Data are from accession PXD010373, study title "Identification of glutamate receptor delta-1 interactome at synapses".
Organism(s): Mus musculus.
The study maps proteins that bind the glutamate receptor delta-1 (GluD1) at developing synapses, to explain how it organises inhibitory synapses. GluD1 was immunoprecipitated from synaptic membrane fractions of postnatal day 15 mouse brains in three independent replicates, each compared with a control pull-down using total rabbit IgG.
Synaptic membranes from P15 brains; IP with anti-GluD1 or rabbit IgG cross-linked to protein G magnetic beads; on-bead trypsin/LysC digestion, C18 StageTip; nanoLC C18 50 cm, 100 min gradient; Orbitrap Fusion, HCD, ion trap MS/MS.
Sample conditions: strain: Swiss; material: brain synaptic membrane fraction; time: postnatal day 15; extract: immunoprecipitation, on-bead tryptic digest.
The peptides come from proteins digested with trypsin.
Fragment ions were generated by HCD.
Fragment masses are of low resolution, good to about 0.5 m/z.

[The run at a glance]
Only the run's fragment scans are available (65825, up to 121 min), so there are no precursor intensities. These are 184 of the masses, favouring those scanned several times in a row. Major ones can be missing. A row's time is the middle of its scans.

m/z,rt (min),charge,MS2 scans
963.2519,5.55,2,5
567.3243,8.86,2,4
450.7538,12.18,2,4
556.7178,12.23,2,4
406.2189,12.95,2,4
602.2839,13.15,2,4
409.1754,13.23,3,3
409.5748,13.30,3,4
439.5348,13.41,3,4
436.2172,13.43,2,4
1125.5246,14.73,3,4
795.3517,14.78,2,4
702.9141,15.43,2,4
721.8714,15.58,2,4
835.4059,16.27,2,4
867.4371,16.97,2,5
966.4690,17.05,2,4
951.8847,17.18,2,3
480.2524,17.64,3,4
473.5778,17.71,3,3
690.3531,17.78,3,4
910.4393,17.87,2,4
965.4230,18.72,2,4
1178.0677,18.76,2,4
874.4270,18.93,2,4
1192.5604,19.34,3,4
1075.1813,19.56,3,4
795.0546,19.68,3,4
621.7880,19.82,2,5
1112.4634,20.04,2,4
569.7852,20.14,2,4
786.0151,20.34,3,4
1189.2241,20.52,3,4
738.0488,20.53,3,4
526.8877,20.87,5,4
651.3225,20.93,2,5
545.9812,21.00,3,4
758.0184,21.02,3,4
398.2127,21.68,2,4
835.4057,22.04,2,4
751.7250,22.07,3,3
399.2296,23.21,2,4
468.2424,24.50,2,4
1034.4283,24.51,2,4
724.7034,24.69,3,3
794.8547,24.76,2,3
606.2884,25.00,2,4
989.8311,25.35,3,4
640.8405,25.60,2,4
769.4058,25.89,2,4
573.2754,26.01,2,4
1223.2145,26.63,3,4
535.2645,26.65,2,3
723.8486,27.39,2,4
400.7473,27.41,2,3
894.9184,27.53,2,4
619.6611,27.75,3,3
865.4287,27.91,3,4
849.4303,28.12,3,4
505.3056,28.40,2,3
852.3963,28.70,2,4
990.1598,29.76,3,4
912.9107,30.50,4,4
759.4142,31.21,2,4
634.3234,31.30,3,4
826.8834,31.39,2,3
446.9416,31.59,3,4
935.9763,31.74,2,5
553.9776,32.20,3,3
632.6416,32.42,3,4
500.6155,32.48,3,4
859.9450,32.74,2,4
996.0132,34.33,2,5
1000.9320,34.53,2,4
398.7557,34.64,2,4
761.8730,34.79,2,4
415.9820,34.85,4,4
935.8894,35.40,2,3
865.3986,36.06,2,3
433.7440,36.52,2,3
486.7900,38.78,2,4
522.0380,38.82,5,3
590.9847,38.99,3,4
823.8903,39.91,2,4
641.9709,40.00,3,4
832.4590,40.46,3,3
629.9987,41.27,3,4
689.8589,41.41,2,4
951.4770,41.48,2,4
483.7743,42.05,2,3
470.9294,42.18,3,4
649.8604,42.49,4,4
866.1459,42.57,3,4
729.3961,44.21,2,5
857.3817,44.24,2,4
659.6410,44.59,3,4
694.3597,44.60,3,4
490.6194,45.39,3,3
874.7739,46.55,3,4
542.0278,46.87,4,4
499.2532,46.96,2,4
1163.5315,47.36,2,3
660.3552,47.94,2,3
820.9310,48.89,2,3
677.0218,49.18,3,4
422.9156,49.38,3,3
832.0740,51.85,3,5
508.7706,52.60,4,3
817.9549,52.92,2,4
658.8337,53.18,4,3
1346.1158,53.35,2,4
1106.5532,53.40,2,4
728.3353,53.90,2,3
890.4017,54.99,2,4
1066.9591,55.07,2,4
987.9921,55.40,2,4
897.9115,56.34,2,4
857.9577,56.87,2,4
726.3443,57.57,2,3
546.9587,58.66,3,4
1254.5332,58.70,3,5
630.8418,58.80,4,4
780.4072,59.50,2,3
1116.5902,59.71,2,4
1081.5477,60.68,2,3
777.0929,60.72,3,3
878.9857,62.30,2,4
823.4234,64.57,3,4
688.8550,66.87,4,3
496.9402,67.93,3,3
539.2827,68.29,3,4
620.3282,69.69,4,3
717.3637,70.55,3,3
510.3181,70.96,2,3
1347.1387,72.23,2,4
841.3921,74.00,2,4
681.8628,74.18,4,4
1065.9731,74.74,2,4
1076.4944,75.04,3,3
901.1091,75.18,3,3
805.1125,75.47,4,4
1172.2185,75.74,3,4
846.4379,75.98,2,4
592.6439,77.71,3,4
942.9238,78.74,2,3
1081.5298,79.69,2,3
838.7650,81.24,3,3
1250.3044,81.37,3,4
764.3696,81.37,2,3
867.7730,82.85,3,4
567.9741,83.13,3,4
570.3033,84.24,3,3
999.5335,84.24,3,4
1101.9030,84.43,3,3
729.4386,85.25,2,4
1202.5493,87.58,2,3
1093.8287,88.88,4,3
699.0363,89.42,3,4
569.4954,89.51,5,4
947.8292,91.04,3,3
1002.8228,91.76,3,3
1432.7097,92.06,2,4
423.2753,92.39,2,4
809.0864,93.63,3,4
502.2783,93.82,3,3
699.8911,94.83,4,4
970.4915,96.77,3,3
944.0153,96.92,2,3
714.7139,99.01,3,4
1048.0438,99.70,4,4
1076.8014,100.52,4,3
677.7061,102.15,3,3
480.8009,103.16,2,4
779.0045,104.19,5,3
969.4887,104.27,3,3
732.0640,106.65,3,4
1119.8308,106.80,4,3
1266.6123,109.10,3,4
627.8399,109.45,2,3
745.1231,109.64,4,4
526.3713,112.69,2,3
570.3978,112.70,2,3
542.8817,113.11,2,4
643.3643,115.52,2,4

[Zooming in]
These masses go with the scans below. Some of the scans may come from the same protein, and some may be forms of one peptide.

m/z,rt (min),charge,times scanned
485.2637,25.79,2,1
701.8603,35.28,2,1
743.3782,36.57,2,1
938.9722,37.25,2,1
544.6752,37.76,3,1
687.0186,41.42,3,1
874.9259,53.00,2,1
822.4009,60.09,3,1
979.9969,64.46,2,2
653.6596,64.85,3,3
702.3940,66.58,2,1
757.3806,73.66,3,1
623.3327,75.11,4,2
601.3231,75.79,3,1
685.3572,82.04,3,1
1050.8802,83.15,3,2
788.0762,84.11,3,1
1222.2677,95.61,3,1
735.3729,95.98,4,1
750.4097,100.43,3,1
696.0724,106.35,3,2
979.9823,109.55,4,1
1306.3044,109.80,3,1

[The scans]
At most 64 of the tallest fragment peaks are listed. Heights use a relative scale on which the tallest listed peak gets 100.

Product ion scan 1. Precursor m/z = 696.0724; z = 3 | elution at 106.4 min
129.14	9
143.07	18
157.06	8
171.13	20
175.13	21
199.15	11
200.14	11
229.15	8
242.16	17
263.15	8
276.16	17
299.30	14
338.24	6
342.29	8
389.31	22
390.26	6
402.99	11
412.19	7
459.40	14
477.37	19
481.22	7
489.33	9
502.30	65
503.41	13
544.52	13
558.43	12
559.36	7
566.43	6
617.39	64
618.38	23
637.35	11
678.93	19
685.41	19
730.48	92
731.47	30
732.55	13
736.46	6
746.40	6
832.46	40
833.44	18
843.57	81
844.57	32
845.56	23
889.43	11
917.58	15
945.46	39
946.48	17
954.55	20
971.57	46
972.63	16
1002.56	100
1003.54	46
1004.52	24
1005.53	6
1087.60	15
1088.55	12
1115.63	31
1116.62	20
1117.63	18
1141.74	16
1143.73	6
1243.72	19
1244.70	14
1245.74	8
Candidate peptides:
1. AQLRSEFIGLQLLDILTR (confidence 99%)
From: Inverted formin-2 (Inf2, Q0GNC1)
Annotation: 175.13: y1 +R; 276.16: y2 +T; 389.31: y3 +L; 502.30: y4 +I; 617.39: y5 +D; 730.48: y6 +L; 843.57: y7 +L; 971.57: y8 +Q; 1141.74: y10 +GL; 685.41: b6; 832.46: b7 +F; 945.46: b8 +I; 1002.56: b9 +G; 1115.63: b10 +L; 558.43: b10^2; 1243.72: b11 +Q; 678.93: b12^2 +L; 954.55: y8-17; 917.58: a8; 157.06: y1-18 or b3^2; 390.26: y3 iso1; 503.41: y4 iso1; 618.38: y5 iso1; 731.47: y6 iso1; 833.44: b7 iso1; 844.57: y7 iso1; 946.48: b8 iso1; 972.63: y8 iso1; 1003.54: b9 iso1; 1116.62: b10 iso1; 1244.70: b11 iso1

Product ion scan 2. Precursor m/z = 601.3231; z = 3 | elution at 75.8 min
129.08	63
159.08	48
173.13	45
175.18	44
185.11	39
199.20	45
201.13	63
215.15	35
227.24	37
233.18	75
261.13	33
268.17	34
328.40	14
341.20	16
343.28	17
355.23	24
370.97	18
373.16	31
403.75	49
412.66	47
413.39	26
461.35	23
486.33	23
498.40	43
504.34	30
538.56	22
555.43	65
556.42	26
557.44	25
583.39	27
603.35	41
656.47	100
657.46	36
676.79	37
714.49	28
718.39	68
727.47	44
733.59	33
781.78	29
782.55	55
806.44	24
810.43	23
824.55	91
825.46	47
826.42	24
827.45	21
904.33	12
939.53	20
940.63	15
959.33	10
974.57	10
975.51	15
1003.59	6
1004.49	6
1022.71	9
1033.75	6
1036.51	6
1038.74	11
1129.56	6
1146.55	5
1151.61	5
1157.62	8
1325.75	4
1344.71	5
Candidate peptides:
1. LFPTSSMVDPATGPLLR (confidence 99%)
From: Regulating synaptic membrane exocytosis protein 4 (Rims4, P60191)
Annotation: 175.18: y1 +R; 498.40: y4 +PLL; 555.43: y5 +G; 656.47: y6 +T; 727.47: y7 +A; 824.55: y8 +P; 412.66: y8^2; 939.53: y9 +D; 1038.74: y10 +V; 261.13: b2 +LF; 538.56: b10^2; 1146.55: b11 +A; 461.35: y9-18^2; 1151.61: y11-18; 1325.75: y13-18; 233.18: a2; 556.42: y5 iso1; 657.46: y6 iso1; 825.46: y8 iso1; 940.63: y9 iso1

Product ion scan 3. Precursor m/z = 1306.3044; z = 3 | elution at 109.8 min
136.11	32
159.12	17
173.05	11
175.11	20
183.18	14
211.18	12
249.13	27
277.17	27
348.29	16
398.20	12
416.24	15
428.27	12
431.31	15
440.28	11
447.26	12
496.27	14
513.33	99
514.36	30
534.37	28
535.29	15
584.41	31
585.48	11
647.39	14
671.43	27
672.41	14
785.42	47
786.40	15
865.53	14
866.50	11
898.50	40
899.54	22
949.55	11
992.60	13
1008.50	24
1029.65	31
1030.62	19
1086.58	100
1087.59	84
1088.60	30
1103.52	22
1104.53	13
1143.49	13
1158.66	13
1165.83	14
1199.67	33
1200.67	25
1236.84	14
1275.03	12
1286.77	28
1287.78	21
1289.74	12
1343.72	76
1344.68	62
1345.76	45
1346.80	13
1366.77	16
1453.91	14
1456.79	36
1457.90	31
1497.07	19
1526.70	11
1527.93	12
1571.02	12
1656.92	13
Candidate peptides:
1. YLATYSNTDSHISFWQMNTSLLGSIGMLNSAPQLR (confidence 99%)
From: WD repeat-containing protein 7 (Wdr7, Q920I9)
Annotation: 175.11: y1 +R; 416.24: y3 +QL; 513.33: y4 +P; 584.41: y5 +A; 671.43: y6 +S; 785.42: y7 +N; 898.50: y8 +L; 1029.65: y9 +M; 1086.58: y10 +G; 1199.67: y11 +I; 1286.77: y12 +S; 1343.72: y13 +G; 1456.79: y14 +L; 1656.92: y16 +SL; 277.17: b2 +YL; 348.29: b3 +A; 1366.77: b12; 496.27: y4-17; 431.31: b4-18; 249.13: a2; 136.11: imm. Y; 159.12: imm. W; 514.36: y4 iso1; 585.48: y5 iso1; 672.41: y6 iso1; 786.40: y7 iso1; 899.54: y8 iso1; 1030.62: y9 iso1; 1087.59: y10 iso1; 1200.67: y11 iso1; 1344.68: y13 iso1; 1457.90: y14 iso1

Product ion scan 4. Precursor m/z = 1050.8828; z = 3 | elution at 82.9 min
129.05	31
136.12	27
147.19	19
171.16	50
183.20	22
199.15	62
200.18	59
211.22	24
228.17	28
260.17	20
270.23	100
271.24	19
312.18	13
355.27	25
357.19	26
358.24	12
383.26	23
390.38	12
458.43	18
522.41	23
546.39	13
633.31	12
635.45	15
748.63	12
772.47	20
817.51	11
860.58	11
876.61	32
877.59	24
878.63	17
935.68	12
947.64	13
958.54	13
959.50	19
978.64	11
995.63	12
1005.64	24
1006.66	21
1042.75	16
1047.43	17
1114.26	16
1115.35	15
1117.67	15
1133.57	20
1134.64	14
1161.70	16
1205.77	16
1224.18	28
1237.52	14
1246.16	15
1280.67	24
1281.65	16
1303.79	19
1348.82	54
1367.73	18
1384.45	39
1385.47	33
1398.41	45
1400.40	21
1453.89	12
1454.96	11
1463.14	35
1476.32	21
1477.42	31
Candidate peptides:
1. VVAIYDYTKDKEDELSFQEGAIIYVIK selected as M+1 (confidence 99%)
From: Abl interactor 2 (Abi2, P62484)
Annotation: 147.19: y1 +K; 260.17: y2 +I; 522.41: y4 +YV; 635.45: y5 +I; 748.63: y6 +I; 876.61: y8 +GA; 1005.64: y9 +E; 1133.57: y10 +Q; 1280.67: y11 +F; 1367.73: y12 +S; 1384.45: y23^2; 1476.32: y25^2 +AI; 199.15: b2 +VV; 270.23: b3 +A; 383.26: b4 +I; 546.39: b5 +Y; 935.68: b16^2; 129.05: y1-18; 171.16: a2; 355.27: a4; 136.12: imm. Y; 1134.64: y10 iso1; 1281.65: y11 iso1

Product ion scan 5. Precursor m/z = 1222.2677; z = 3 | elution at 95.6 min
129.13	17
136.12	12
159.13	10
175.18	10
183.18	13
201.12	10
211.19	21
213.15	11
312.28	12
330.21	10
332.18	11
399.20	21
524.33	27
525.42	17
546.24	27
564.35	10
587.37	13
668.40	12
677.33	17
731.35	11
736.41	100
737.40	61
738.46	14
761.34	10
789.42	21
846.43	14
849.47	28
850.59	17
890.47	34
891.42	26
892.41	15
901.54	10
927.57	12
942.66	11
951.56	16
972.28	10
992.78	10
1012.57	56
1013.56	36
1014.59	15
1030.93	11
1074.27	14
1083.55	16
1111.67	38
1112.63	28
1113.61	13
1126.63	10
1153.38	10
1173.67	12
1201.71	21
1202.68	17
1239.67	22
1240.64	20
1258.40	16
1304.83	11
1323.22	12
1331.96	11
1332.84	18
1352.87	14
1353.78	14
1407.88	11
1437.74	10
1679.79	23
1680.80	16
Candidate peptides:
1. SDRIDAMTPTLGSSNNQLSSSFLQVYIPDYSVR selected as M+3 (confidence 85%)
From: Metal transporter CNNM2 (Cnnm2, Q3TWN3)
Annotation: 175.18: y1 +R; 524.33: y4 +YSV; 736.41: y6 +PD; 849.47: y7 +I; 1012.57: y8 +Y; 1111.67: y9 +V; 1239.67: y10 +Q; 1352.87: y11 +L; 587.37: b5; 789.42: b7 +AM; 890.47: b8 +T; 1201.71: b11 +PTL; 951.56: b18^2; 992.78: y17-18^2; 942.66: b18-18^2; 1173.67: a11; 136.12: imm. Y; 737.40: y6 iso1; 850.59: y7 iso1; 1013.56: y8 iso1; 1112.63: y9 iso1; 1353.78: y11 iso1

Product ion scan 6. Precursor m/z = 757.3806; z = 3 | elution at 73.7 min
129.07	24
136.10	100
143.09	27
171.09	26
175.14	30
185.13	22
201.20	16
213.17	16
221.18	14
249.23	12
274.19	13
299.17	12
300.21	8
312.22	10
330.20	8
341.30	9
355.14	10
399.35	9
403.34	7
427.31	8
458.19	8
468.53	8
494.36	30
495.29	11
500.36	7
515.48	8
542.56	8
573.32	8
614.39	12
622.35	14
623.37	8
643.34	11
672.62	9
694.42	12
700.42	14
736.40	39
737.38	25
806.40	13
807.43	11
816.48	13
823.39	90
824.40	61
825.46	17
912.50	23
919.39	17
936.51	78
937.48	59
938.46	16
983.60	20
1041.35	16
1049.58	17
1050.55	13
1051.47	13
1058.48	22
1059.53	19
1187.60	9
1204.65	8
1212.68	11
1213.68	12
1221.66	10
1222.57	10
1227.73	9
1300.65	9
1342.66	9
Candidate peptides:
1. AVMNSQQGIEYILSNQGYVR (confidence 99%)
From: Inverted formin-2 (Inf2, Q0GNC1)
Annotation: 175.14: y1 +R; 274.19: y2 +V; 494.36: y4 +GY; 622.35: y5 +Q; 736.40: y6 +N; 823.39: y7 +S; 936.51: y8 +L; 1049.58: y9 +I; 1212.68: y10 +Y; 171.09: b2 +AV; 816.48: b8; 1058.48: b10 +IE; 1221.66: b11 +Y; 806.40: y7-17; 403.34: y7-18^2; 912.50: b9-17; 143.09: a2; 136.10: imm. Y; 495.29: y4 iso1; 824.40: y7 iso1; 937.48: y8 iso1

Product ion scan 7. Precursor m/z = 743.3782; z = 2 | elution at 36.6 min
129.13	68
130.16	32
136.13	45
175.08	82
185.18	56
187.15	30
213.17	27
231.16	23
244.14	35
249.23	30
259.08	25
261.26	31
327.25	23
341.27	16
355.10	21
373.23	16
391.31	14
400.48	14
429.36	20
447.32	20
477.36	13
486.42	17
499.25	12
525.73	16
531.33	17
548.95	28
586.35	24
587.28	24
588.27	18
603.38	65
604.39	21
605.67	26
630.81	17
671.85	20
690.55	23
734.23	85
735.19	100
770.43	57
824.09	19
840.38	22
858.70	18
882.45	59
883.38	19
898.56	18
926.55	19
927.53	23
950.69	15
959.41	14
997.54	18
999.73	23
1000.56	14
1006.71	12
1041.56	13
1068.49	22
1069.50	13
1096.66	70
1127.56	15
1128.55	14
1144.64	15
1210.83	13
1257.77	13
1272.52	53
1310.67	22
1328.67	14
Candidate peptides:
1. RALFDSYTNLER selected as M+1 (confidence 99%)
From: Abl interactor 2 (Abi2, P62484)
Annotation: 175.08: y1 +R; 531.33: y4 +NLE; 882.45: y7 +SYT; 997.54: y8 +D; 499.25: y8^2; 1144.64: y9 +F; 1257.77: y10 +L; 1328.67: y11 +A; 341.27: b3 +RAL; 603.38: b5 +FD; 690.55: b6 +S; 1068.49: b9 +YTN; 1310.67: b11 +LE; 1127.56: y9-17; 586.35: b5-17; 129.13: a1; 734.23: precursor-18^2; 136.13: imm. Y; 604.39: b5 iso1; 883.38: y7 iso1; 1069.50: b9 iso1

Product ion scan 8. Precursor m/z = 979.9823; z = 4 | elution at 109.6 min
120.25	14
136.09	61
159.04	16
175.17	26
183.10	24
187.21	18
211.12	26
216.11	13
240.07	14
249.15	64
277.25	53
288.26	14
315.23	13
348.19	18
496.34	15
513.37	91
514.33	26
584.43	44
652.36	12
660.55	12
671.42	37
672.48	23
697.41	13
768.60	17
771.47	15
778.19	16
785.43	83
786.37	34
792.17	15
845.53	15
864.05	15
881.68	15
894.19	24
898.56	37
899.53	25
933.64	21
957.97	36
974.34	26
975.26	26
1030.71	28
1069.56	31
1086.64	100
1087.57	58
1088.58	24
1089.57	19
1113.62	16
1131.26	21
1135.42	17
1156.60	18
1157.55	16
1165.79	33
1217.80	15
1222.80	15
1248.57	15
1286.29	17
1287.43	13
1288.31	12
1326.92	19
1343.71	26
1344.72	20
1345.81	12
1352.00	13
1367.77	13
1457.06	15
The same neutral mass as scan 3, in a different charge state and at about the same time. Shared peaks include that scan's y1, y4, y5, y6, y7, y8, y10 and y13.
Candidate peptides:
1. YLATYSNTDSHISFWQMNTSLLGSIGMLNSAPQLR (confidence 99%)
From: WD repeat-containing protein 7 (Wdr7, Q920I9)
Annotation: 175.17: y1 +R; 288.26: y2 +L; 513.37: y4 +PQ; 584.43: y5 +A; 671.42: y6 +S; 785.43: y7 +N; 898.56: y8 +L; 1086.64: y10 +GM; 1343.71: y13 +GSI; 277.25: b2 +YL; 348.19: b3 +A; 894.19: b15^2; 957.97: b16^2 +Q; 1131.26: b19^2 +MNT; 496.34: y4-17; 1069.56: y10-17; 1165.79: b20-18^2; 249.15: a2; 120.25: imm. F; 136.09: imm. Y; 159.04: imm. W; 514.33: y4 iso1; 786.37: y7 iso1; 899.53: y8 iso1; 1087.57: y10 iso1; 1344.72: y13 iso1

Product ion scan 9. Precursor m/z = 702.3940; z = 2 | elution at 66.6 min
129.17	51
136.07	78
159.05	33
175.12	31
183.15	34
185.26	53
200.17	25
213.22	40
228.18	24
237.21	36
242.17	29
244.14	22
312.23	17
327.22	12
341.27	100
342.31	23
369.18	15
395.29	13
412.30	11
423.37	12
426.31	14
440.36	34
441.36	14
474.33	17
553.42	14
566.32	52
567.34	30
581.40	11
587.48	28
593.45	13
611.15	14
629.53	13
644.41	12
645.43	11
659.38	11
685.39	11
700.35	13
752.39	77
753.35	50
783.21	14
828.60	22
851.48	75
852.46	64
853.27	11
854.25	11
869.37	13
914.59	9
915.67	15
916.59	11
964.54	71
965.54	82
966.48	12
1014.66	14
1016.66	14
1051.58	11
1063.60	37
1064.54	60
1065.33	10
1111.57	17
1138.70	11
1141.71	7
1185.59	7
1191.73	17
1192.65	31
Candidate peptides:
1. VLQVIVWGNYGR (confidence 99%)
From: Regulating synaptic membrane exocytosis protein 4 (Rims4, P60191)
Annotation: 175.12: y1 +R; 395.29: y3 +YG; 566.32: y5 +GN; 752.39: y6 +W; 851.48: y7 +V; 426.31: y7^2; 964.54: y8 +I; 1063.60: y9 +V; 1191.73: y10 +Q; 213.22: b2 +VL; 341.27: b3 +Q; 440.36: b4 +V; 553.42: b5 +I; 423.37: b4-17; 185.26: a2; 412.30: a4; 136.07: imm. Y; 159.05: imm. W

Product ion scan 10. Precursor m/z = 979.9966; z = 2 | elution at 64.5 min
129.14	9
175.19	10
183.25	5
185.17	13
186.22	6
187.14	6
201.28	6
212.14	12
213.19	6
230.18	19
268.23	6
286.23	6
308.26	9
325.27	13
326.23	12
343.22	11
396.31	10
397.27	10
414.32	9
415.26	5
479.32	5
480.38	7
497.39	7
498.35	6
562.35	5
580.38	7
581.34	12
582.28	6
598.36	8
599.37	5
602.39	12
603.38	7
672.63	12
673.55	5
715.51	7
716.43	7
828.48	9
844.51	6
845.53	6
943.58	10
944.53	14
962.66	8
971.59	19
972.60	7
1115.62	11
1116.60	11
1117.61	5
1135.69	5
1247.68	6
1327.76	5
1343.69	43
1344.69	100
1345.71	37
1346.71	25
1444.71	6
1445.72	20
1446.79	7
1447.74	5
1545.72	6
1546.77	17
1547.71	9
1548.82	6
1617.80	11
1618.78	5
Candidate peptides:
1. QTLATTPMGDVEIGLQER (confidence 99%)
From: Regulating synaptic membrane exocytosis protein 4 (Rims4, P60191)
Annotation: 175.19: y1 +R; 602.39: y5; 715.51: y6 +I; 943.58: y8 +VE; 1343.69: y12; 672.63: y12^2; 1444.71: y13 +T; 1545.72: y14 +T; 230.18: b2 +QT; 343.22: b3 +L; 414.32: b4 +A; 286.23: y2-18; 212.14: b2-18; 325.27: b3-18; 396.31: b4-18; 397.27: b4-17; 497.39: b5-18; 598.36: b6-18; 1115.62: y10 or b11

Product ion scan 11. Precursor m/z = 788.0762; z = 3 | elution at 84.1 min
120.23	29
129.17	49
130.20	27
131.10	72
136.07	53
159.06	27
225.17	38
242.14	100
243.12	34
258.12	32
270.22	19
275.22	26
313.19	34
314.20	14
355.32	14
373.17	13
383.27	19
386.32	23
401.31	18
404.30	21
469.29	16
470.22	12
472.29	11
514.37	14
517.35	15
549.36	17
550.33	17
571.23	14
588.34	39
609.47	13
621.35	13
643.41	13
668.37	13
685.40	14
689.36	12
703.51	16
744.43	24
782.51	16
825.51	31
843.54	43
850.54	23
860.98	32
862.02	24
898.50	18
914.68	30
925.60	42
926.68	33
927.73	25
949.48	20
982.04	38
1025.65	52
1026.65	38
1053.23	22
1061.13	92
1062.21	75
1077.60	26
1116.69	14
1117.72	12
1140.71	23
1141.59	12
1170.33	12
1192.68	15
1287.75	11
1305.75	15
Candidate peptides:
1. LQASIEASQELDKVFDAIEQK (confidence 99%)
From: Inverted formin-2 (Inf2, Q0GNC1)
Annotation: 275.22: y2 +QK; 404.30: y3 +E; 517.35: y4 +I; 588.34: y5 +A; 703.51: y6 +D; 850.54: y7 +F; 949.48: y8 +V; 1077.60: y9 +K; 1192.68: y10 +D; 1305.75: y11 +L; 825.51: y14^2 +SQE; 860.98: y15^2 +A; 925.60: y16^2 +E; 982.04: y17^2 +I; 1025.65: y18^2 +S; 1061.13: y19^2 +A; 242.14: b2 +LQ; 313.19: b3 +A; 643.41: b12^2; 129.17: y1-18; 258.12: y2-17; 225.17: b2-17; 383.27: b4-17; 914.68: b17-18^2; 685.40: y6-18 or a7; 120.23: imm. F

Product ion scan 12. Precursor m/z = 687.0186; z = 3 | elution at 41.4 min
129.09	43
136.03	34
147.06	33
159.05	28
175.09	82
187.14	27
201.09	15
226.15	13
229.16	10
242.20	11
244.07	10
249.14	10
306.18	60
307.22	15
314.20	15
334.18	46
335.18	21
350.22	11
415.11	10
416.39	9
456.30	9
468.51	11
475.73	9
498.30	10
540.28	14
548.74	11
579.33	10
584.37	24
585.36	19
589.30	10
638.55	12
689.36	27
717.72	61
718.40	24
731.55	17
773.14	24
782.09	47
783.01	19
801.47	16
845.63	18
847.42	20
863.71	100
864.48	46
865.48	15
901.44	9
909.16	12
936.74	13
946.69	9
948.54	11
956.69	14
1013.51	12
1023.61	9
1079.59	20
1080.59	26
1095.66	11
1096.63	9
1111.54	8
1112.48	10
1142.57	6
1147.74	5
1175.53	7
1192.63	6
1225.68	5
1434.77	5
Candidate peptides:
1. FWYEGPSLGSHLTPRPSK (confidence 98%)
From: Putative ribosome-binding factor A, mitochondrial (Rbfa, Q6P3B9)
Annotation: 147.06: y1 +K; 244.07: y4^2 +RPS; 584.37: y5 +P; 468.51: y8^2 +HLT; 1079.59: y10 +GS; 540.28: y10^2; 1192.63: y11 +L; 689.36: y13^2 +PS; 717.72: y14^2 +G; 782.09: y15^2 +E; 863.71: y16^2 +Y; 956.69: y17^2 +W; 334.18: b2 +FW; 129.09: y1-18; 314.20: y3-17; 1175.53: y11-17; 773.14: y15-18^2; 306.18: a2; 136.03: imm. Y; 159.05: imm. W

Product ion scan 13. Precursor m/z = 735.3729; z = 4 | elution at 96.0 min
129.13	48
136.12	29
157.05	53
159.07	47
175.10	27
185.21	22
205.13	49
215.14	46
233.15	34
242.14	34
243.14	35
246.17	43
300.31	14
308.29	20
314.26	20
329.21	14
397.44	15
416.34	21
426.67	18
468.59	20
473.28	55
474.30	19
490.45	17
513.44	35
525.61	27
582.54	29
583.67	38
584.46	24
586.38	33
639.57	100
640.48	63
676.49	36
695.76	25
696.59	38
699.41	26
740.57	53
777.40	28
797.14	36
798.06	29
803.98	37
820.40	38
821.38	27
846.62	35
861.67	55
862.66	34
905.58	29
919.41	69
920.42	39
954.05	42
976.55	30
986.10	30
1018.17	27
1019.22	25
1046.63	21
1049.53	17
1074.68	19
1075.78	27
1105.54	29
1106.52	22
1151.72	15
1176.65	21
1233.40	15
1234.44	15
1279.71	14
Candidate peptides:
1. KESVAHWEAQIAEIIQWVSDEKDAR (confidence 99%)
From: Serine/threonine-protein kinase MRCK beta (Cdc42bpb, Q7TT50)
Annotation: 175.10: y1 +R; 246.17: y2 +A; 820.40: y7; 919.41: y8 +V; 1105.54: y9 +W; 1233.40: y10 +Q; 583.67: b10^2; 1279.71: b11 +I; 740.57: b13^2 +AE; 797.14: b14^2 +I; 157.05: y1-18; 416.34: a4; 159.07: imm. W; 920.42: y8 iso1; 1106.52: y9 iso1

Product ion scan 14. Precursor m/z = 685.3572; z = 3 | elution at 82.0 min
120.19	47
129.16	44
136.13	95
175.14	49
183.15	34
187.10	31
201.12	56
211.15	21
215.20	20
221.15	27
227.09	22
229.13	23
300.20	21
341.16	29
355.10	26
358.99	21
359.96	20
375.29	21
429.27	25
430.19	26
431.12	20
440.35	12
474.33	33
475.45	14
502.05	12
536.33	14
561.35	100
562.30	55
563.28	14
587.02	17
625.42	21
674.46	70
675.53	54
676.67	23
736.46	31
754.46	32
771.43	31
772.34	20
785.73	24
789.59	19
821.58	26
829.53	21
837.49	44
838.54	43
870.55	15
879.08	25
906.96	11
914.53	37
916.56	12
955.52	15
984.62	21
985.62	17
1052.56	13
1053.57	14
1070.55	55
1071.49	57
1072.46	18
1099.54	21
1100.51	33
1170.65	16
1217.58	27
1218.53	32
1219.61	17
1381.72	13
Candidate peptides:
1. EIDREQIADFYLSVVTR (confidence 99%)
From: Protocadherin Fat 4 (Fat4, Q2PZL6)
Annotation: 175.14: y1 +R; 375.29: y3 +VT; 474.33: y4 +V; 561.35: y5 +S; 674.46: y6 +L; 837.49: y7 +Y; 984.62: y8 +F; 1099.54: y9 +D; 1170.65: y10 +A; 906.96: y15^2; 771.43: b6; 955.52: b8 +IA; 1070.55: b9 +D; 1217.58: b10 +F; 1052.56: b9-18; 215.20: a2; 120.19: imm. F; 136.13: imm. Y; 475.45: y4 iso1; 772.34: b6 iso1; 985.62: y8 iso1

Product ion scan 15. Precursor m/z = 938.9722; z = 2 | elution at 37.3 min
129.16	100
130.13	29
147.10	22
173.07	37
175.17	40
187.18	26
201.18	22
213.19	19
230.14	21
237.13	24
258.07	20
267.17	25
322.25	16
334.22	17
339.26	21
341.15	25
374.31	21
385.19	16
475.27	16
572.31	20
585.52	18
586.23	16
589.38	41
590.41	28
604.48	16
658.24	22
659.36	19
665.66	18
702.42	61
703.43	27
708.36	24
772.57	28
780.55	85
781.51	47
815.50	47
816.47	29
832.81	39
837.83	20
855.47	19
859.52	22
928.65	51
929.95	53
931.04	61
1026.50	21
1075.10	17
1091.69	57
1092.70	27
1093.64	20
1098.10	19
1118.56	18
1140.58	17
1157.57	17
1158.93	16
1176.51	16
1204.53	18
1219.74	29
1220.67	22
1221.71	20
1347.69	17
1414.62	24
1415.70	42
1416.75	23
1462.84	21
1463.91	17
Candidate peptides:
1. SDDPDQQYLILNTARK (confidence 99%)
From: Vacuolar protein sorting-associated protein 35 (Vps35, Q9EQH3)
Annotation: 147.10: y1 +K; 374.31: y3 +AR; 475.27: y4 +T; 589.38: y5 +N; 702.42: y6 +L; 815.50: y7 +I; 928.65: y8 +L; 1091.69: y9 +Y; 1219.74: y10 +Q; 1347.69: y11 +Q; 1462.84: y12 +D; 780.55: y13^2 +P; 658.24: b6; 129.16: y1-18; 572.31: y5-17; 1157.57: b10-18; 175.17: a2; 929.95: precursor-18^2; 703.43: y6 iso1; 816.47: y7 iso1; 1092.70: y9 iso1; 1220.67: y10 iso1; 1463.91: y12 iso1

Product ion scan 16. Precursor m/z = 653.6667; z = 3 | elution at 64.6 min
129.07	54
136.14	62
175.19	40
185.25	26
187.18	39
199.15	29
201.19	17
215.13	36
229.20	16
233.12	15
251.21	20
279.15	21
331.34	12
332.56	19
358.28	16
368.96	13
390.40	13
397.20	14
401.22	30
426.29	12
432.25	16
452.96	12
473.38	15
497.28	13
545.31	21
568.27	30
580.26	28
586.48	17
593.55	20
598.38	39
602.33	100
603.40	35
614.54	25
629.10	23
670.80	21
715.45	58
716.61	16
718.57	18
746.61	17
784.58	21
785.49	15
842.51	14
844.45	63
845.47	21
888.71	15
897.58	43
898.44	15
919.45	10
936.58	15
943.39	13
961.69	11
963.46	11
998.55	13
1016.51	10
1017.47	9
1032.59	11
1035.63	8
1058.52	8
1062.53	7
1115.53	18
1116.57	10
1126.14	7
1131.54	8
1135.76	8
The same neutral mass as scan 10, in a different charge state and at about the same time. Recurring here: scan 10's y1, y5, y6 and y8.
Candidate peptides:
1. QTLATTPMGDVEIGLQER (confidence 99%)
From: Regulating synaptic membrane exocytosis protein 4 (Rims4, P60191)
Annotation: 175.19: y1 +R; 432.25: y3 +QE; 545.31: y4 +L; 602.33: y5 +G; 715.45: y6 +I; 358.28: y6^2; 943.39: y8 +VE; 1058.52: y9 +D; 1016.51: b10; 397.20: b4-17; 497.28: b5-18; 598.38: b6-18; 844.45: y7 or b8; 1115.53: b11 or y10; 603.40: y5 iso1; 716.61: y6 iso1; 1017.47: b10 iso1

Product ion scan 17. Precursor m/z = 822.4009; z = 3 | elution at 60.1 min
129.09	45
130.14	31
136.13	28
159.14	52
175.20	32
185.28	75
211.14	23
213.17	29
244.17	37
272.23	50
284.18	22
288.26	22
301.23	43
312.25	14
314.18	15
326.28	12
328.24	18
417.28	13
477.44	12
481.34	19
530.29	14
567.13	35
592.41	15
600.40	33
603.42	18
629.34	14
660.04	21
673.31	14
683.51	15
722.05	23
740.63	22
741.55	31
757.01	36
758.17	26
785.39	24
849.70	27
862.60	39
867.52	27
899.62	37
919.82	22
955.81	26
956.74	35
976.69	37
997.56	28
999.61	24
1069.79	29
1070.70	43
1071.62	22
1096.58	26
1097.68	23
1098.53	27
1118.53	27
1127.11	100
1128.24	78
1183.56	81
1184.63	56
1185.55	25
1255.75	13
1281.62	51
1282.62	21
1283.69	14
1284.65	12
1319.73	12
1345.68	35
Candidate peptides:
1. VIDANQREAWVSNDTYWELR (confidence 99%)
From: Oxysterol-binding protein-related protein 6 (Osbpl6, Q8BXR9)
Annotation: 175.20: y1 +R; 288.26: y2 +L; 417.28: y3 +E; 603.42: y4 +W; 867.52: y6 +TY; 1096.58: y8 +ND; 976.69: y15^2; 1069.79: y17^2 +AN; 1127.11: y18^2 +D; 213.17: b2 +VI; 328.24: b3 +D; 997.56: b9; 185.28: a2; 592.41: b10^2 or y9^2; 1183.56: y9 or b10; 136.13: imm. Y; 159.14: imm. W

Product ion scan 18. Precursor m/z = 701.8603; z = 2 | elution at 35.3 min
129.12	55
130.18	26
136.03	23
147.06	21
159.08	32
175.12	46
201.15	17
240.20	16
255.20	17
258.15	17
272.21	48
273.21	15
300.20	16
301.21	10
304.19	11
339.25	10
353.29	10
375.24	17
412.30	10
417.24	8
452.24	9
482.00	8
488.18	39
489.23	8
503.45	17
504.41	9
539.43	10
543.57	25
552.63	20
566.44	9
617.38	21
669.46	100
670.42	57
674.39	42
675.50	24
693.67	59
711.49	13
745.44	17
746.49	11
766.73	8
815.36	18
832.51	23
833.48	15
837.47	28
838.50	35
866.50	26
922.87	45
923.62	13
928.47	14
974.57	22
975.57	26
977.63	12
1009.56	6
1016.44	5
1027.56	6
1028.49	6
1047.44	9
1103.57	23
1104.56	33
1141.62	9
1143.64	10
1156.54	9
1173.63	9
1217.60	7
Candidate peptides:
1. WIEHYGEVTLR (confidence 98%)
From: Oxysterol-binding protein-related protein 6 (Osbpl6, Q8BXR9)
Annotation: 175.12: y1 +R; 617.38: y5; 674.39: y6 +G; 837.47: y7 +Y; 974.57: y8 +H; 1103.57: y9 +E; 300.20: b2 +WI; 272.21: a2; 488.18: y4 or y8^2; 693.67: precursor-17^2; 136.03: imm. Y; 675.50: y6 iso1

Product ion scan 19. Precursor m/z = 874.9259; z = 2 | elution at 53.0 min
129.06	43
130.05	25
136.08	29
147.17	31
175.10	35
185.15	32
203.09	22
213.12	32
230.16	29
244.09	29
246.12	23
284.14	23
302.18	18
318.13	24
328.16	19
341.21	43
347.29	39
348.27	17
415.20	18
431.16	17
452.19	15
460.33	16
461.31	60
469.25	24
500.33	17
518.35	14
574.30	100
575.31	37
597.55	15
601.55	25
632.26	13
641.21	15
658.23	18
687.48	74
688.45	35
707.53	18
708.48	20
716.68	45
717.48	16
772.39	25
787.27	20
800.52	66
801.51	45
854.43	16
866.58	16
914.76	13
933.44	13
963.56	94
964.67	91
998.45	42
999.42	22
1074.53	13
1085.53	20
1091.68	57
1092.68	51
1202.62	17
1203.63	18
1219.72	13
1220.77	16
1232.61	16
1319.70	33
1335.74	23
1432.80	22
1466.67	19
Compared with scan 15, this peptide measures about 128.09 Da lighter. Recurring here: scan 15's b6. Moved by the same mass: that scan's y3 to 246.12 (y2 here), y4 to 347.29 (y3 here), y5 to 461.31 (y4 here), y6 to 574.30 (y5 here), y7 to 687.48 (y6 here).
Candidate peptides:
1. SDDPDQQYLILNTAR (confidence 99%)
From: Vacuolar protein sorting-associated protein 35 (Vps35, Q9EQH3)
Annotation: 246.12: y2 +AR; 347.29: y3 +T; 461.31: y4 +N; 574.30: y5 +L; 687.48: y6 +I; 800.52: y7 +L; 963.56: y8 +Y; 1091.68: y9 +Q; 1219.72: y10 +Q; 716.68: y12^2 +PD; 203.09: b2 +SD; 318.13: b3 +D; 415.20: b4 +P; 658.23: b6 +DQ; 1202.62: y10-17; 601.55: y10-18^2; 707.53: y12-18^2; 185.15: b2-18; 641.21: b6-17; 175.10: a2 or y1; 136.08: imm. Y; 575.31: y5 iso1; 688.45: y6 iso1

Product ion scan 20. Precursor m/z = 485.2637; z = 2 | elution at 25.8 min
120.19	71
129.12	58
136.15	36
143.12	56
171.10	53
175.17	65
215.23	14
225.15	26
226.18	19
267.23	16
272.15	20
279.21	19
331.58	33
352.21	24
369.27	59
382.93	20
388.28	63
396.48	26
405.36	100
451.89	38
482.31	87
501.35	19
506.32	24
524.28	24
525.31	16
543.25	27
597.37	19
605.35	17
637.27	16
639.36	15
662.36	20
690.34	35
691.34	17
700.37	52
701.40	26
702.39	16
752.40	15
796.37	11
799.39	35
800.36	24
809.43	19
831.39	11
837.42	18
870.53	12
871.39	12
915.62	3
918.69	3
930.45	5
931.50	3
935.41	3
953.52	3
Candidate peptides: no reliable match

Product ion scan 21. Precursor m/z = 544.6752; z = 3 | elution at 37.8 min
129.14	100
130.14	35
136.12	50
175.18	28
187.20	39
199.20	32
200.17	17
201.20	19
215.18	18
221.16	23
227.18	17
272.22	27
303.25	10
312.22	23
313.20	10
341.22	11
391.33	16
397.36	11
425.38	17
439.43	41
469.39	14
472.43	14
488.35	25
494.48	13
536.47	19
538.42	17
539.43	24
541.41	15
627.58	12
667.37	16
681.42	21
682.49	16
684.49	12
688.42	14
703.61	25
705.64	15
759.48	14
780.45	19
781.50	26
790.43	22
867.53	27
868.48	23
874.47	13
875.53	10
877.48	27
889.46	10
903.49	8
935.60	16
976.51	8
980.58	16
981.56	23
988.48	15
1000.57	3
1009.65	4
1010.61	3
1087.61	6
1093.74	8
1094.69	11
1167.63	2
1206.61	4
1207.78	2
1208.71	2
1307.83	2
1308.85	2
Candidate peptides:
1. KVPTIILSVSYKGVK (confidence 90%)
From: Ankyrin repeat and sterile alpha motif domain-containing protein 1B (Anks1b, Q8BIZ1)
Annotation: 303.25: y3 +GVK; 681.42: y6 +SYK; 341.22: y6^2; 780.45: y7 +V; 867.53: y8 +S; 980.58: y9 +L; 1093.74: y10 +I; 1206.61: y11 +I; 1307.83: y12 +T; 539.43: b5; 129.14: y1-18; 425.38: y8-18^2; 136.12: imm. Y; 1207.78: y11 iso1; 1308.85: y12 iso1

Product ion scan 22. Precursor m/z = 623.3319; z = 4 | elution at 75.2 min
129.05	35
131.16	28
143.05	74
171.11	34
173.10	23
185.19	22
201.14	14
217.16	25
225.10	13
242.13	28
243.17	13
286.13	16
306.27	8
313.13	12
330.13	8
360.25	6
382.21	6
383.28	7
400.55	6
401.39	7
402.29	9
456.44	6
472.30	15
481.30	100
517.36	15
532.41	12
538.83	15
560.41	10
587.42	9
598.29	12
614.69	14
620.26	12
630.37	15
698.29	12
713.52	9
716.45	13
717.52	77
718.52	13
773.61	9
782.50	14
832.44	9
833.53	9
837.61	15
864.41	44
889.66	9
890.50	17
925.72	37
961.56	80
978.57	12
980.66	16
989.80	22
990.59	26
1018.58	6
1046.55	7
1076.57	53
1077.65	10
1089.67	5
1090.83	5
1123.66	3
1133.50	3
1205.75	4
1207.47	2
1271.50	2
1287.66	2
Against scan 11, the neutral mass is about 128.09 Da heavier. The peaks in common include that scan's b2 and b3. Moved by the same mass, divided by the ion's charge: scan 11's y3 to 532.41 (y4 here), y5 to 716.45 (y6 here), y7 to 978.57 (y8 here), y9 to 1205.75 (y10 here), y14^2 to 889.66 (y15^2 here).
Candidate peptides:
1. LQASIEASQELDKVFDAIEQKK (confidence 99%)
From: Inverted formin-2 (Inf2, Q0GNC1)
Annotation: 532.41: y4; 716.45: y6 +AI; 978.57: y8 +FD; 1205.75: y10 +KV; 717.52: y12^2 +LD; 889.66: y15^2 +SQE; 989.80: y17^2 +EA; 1046.55: y18^2 +I; 1089.67: y19^2 +S; 242.13: b2 +LQ; 313.13: b3 +A; 713.52: b7; 129.05: y1-18; 961.56: y8-17; 225.10: b2-17; 382.21: b4-18; 383.28: b4-17

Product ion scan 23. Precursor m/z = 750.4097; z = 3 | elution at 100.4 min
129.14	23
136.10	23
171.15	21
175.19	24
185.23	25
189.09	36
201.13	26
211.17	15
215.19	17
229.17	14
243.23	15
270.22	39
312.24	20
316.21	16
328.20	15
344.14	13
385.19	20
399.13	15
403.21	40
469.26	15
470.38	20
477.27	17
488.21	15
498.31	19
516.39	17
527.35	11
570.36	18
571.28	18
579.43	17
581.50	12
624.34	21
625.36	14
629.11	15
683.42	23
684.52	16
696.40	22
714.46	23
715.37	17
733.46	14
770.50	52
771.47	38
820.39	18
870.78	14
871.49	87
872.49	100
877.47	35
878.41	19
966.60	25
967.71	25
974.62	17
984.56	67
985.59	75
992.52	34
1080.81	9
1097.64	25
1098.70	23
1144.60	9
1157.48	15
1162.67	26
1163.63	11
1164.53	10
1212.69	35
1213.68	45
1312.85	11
Candidate peptides:
1. STTELTVILQGLDGPVFTQTK selected as M+1 (confidence 85%)
From: Protocadherin Fat 4 (Fat4, Q2PZL6)
Annotation: 477.27: y4; 624.34: y5 +F; 820.39: y7 +PV; 877.47: y8 +G; 992.52: y9 +D; 1162.67: y11 +GL; 189.09: b2 +ST; 629.11: b12^2; 129.14: y1-18; 171.15: b2-18; 714.46: b7-18; 878.41: y8 iso1; 1163.63: y11 iso1

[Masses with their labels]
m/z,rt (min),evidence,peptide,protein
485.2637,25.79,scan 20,unknown,-
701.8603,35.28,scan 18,WIEHYGEVTLR,Osbpl6
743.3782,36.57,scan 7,RALFDSYTNLER selected as M+1,Abi2
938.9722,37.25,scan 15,SDDPDQQYLILNTARK,Vps35
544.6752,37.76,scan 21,KVPTIILSVSYKGVK,Anks1b
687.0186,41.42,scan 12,FWYEGPSLGSHLTPRPSK,Rbfa
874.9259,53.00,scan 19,SDDPDQQYLILNTAR,Vps35
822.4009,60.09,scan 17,VIDANQREAWVSNDTYWELR,Osbpl6
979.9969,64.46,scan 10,QTLATTPMGDVEIGLQER,Rims4
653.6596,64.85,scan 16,QTLATTPMGDVEIGLQER,Rims4
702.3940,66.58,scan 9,VLQVIVWGNYGR,Rims4
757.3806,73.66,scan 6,AVMNSQQGIEYILSNQGYVR,Inf2
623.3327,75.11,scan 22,LQASIEASQELDKVFDAIEQKK,Inf2
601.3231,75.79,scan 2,LFPTSSMVDPATGPLLR,Rims4
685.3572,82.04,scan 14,EIDREQIADFYLSVVTR,Fat4
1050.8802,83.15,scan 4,VVAIYDYTKDKEDELSFQEGAIIYVIK selected as M+1,Abi2
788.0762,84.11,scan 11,LQASIEASQELDKVFDAIEQK,Inf2
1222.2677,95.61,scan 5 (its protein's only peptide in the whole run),SDRIDAMTPTLGSSNNQLSSSFLQVYIPDYSVR selected as M+3,Cnnm2 (rests on one peptide)
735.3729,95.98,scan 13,KESVAHWEAQIAEIIQWVSDEKDAR,Cdc42bpb
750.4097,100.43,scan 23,STTELTVILQGLDGPVFTQTK selected as M+1,Fat4
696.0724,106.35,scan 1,AQLRSEFIGLQLLDILTR,Inf2
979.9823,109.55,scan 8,YLATYSNTDSHISFWQMNTSLLGSIGMLNSAPQLR,Wdr7
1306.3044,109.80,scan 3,YLATYSNTDSHISFWQMNTSLLGSIGMLNSAPQLR,Wdr7

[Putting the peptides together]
- Scans 1, 6, 11 and 22: 4 peptides of Inverted formin-2 (Inf2, Q0GNC1). These scans cover residues 107-126, 215-232 and 902-923 of its 1273 residues.
- Scans 2, 9, 10 and 16: 3 peptides of Regulating synaptic membrane exocytosis protein 4 (Rims4, P60191). These scans cover residues 109-126, 195-206 and 235-251 of its 269 residues.
- Scans 4 and 7: 2 peptides of Abl interactor 2 (Abi2, P62484). These scans cover residues 17-28 and 389-415 of its 446 residues.
- Scans 14 and 23: 2 peptides of Protocadherin Fat 4 (Fat4, Q2PZL6). These scans cover residues 1613-1633 and 3573-3589 of its 4981 residues.
- Scans 15 and 19: 2 peptides of Vacuolar protein sorting-associated protein 35 (Vps35, Q9EQH3). These scans cover residues 500-515 of its 796 residues.
- Scans 17 and 18: 2 peptides of Oxysterol-binding protein-related protein 6 (Osbpl6, Q8BXR9). These scans cover residues 767-777 and 926-945 of its 959 residues.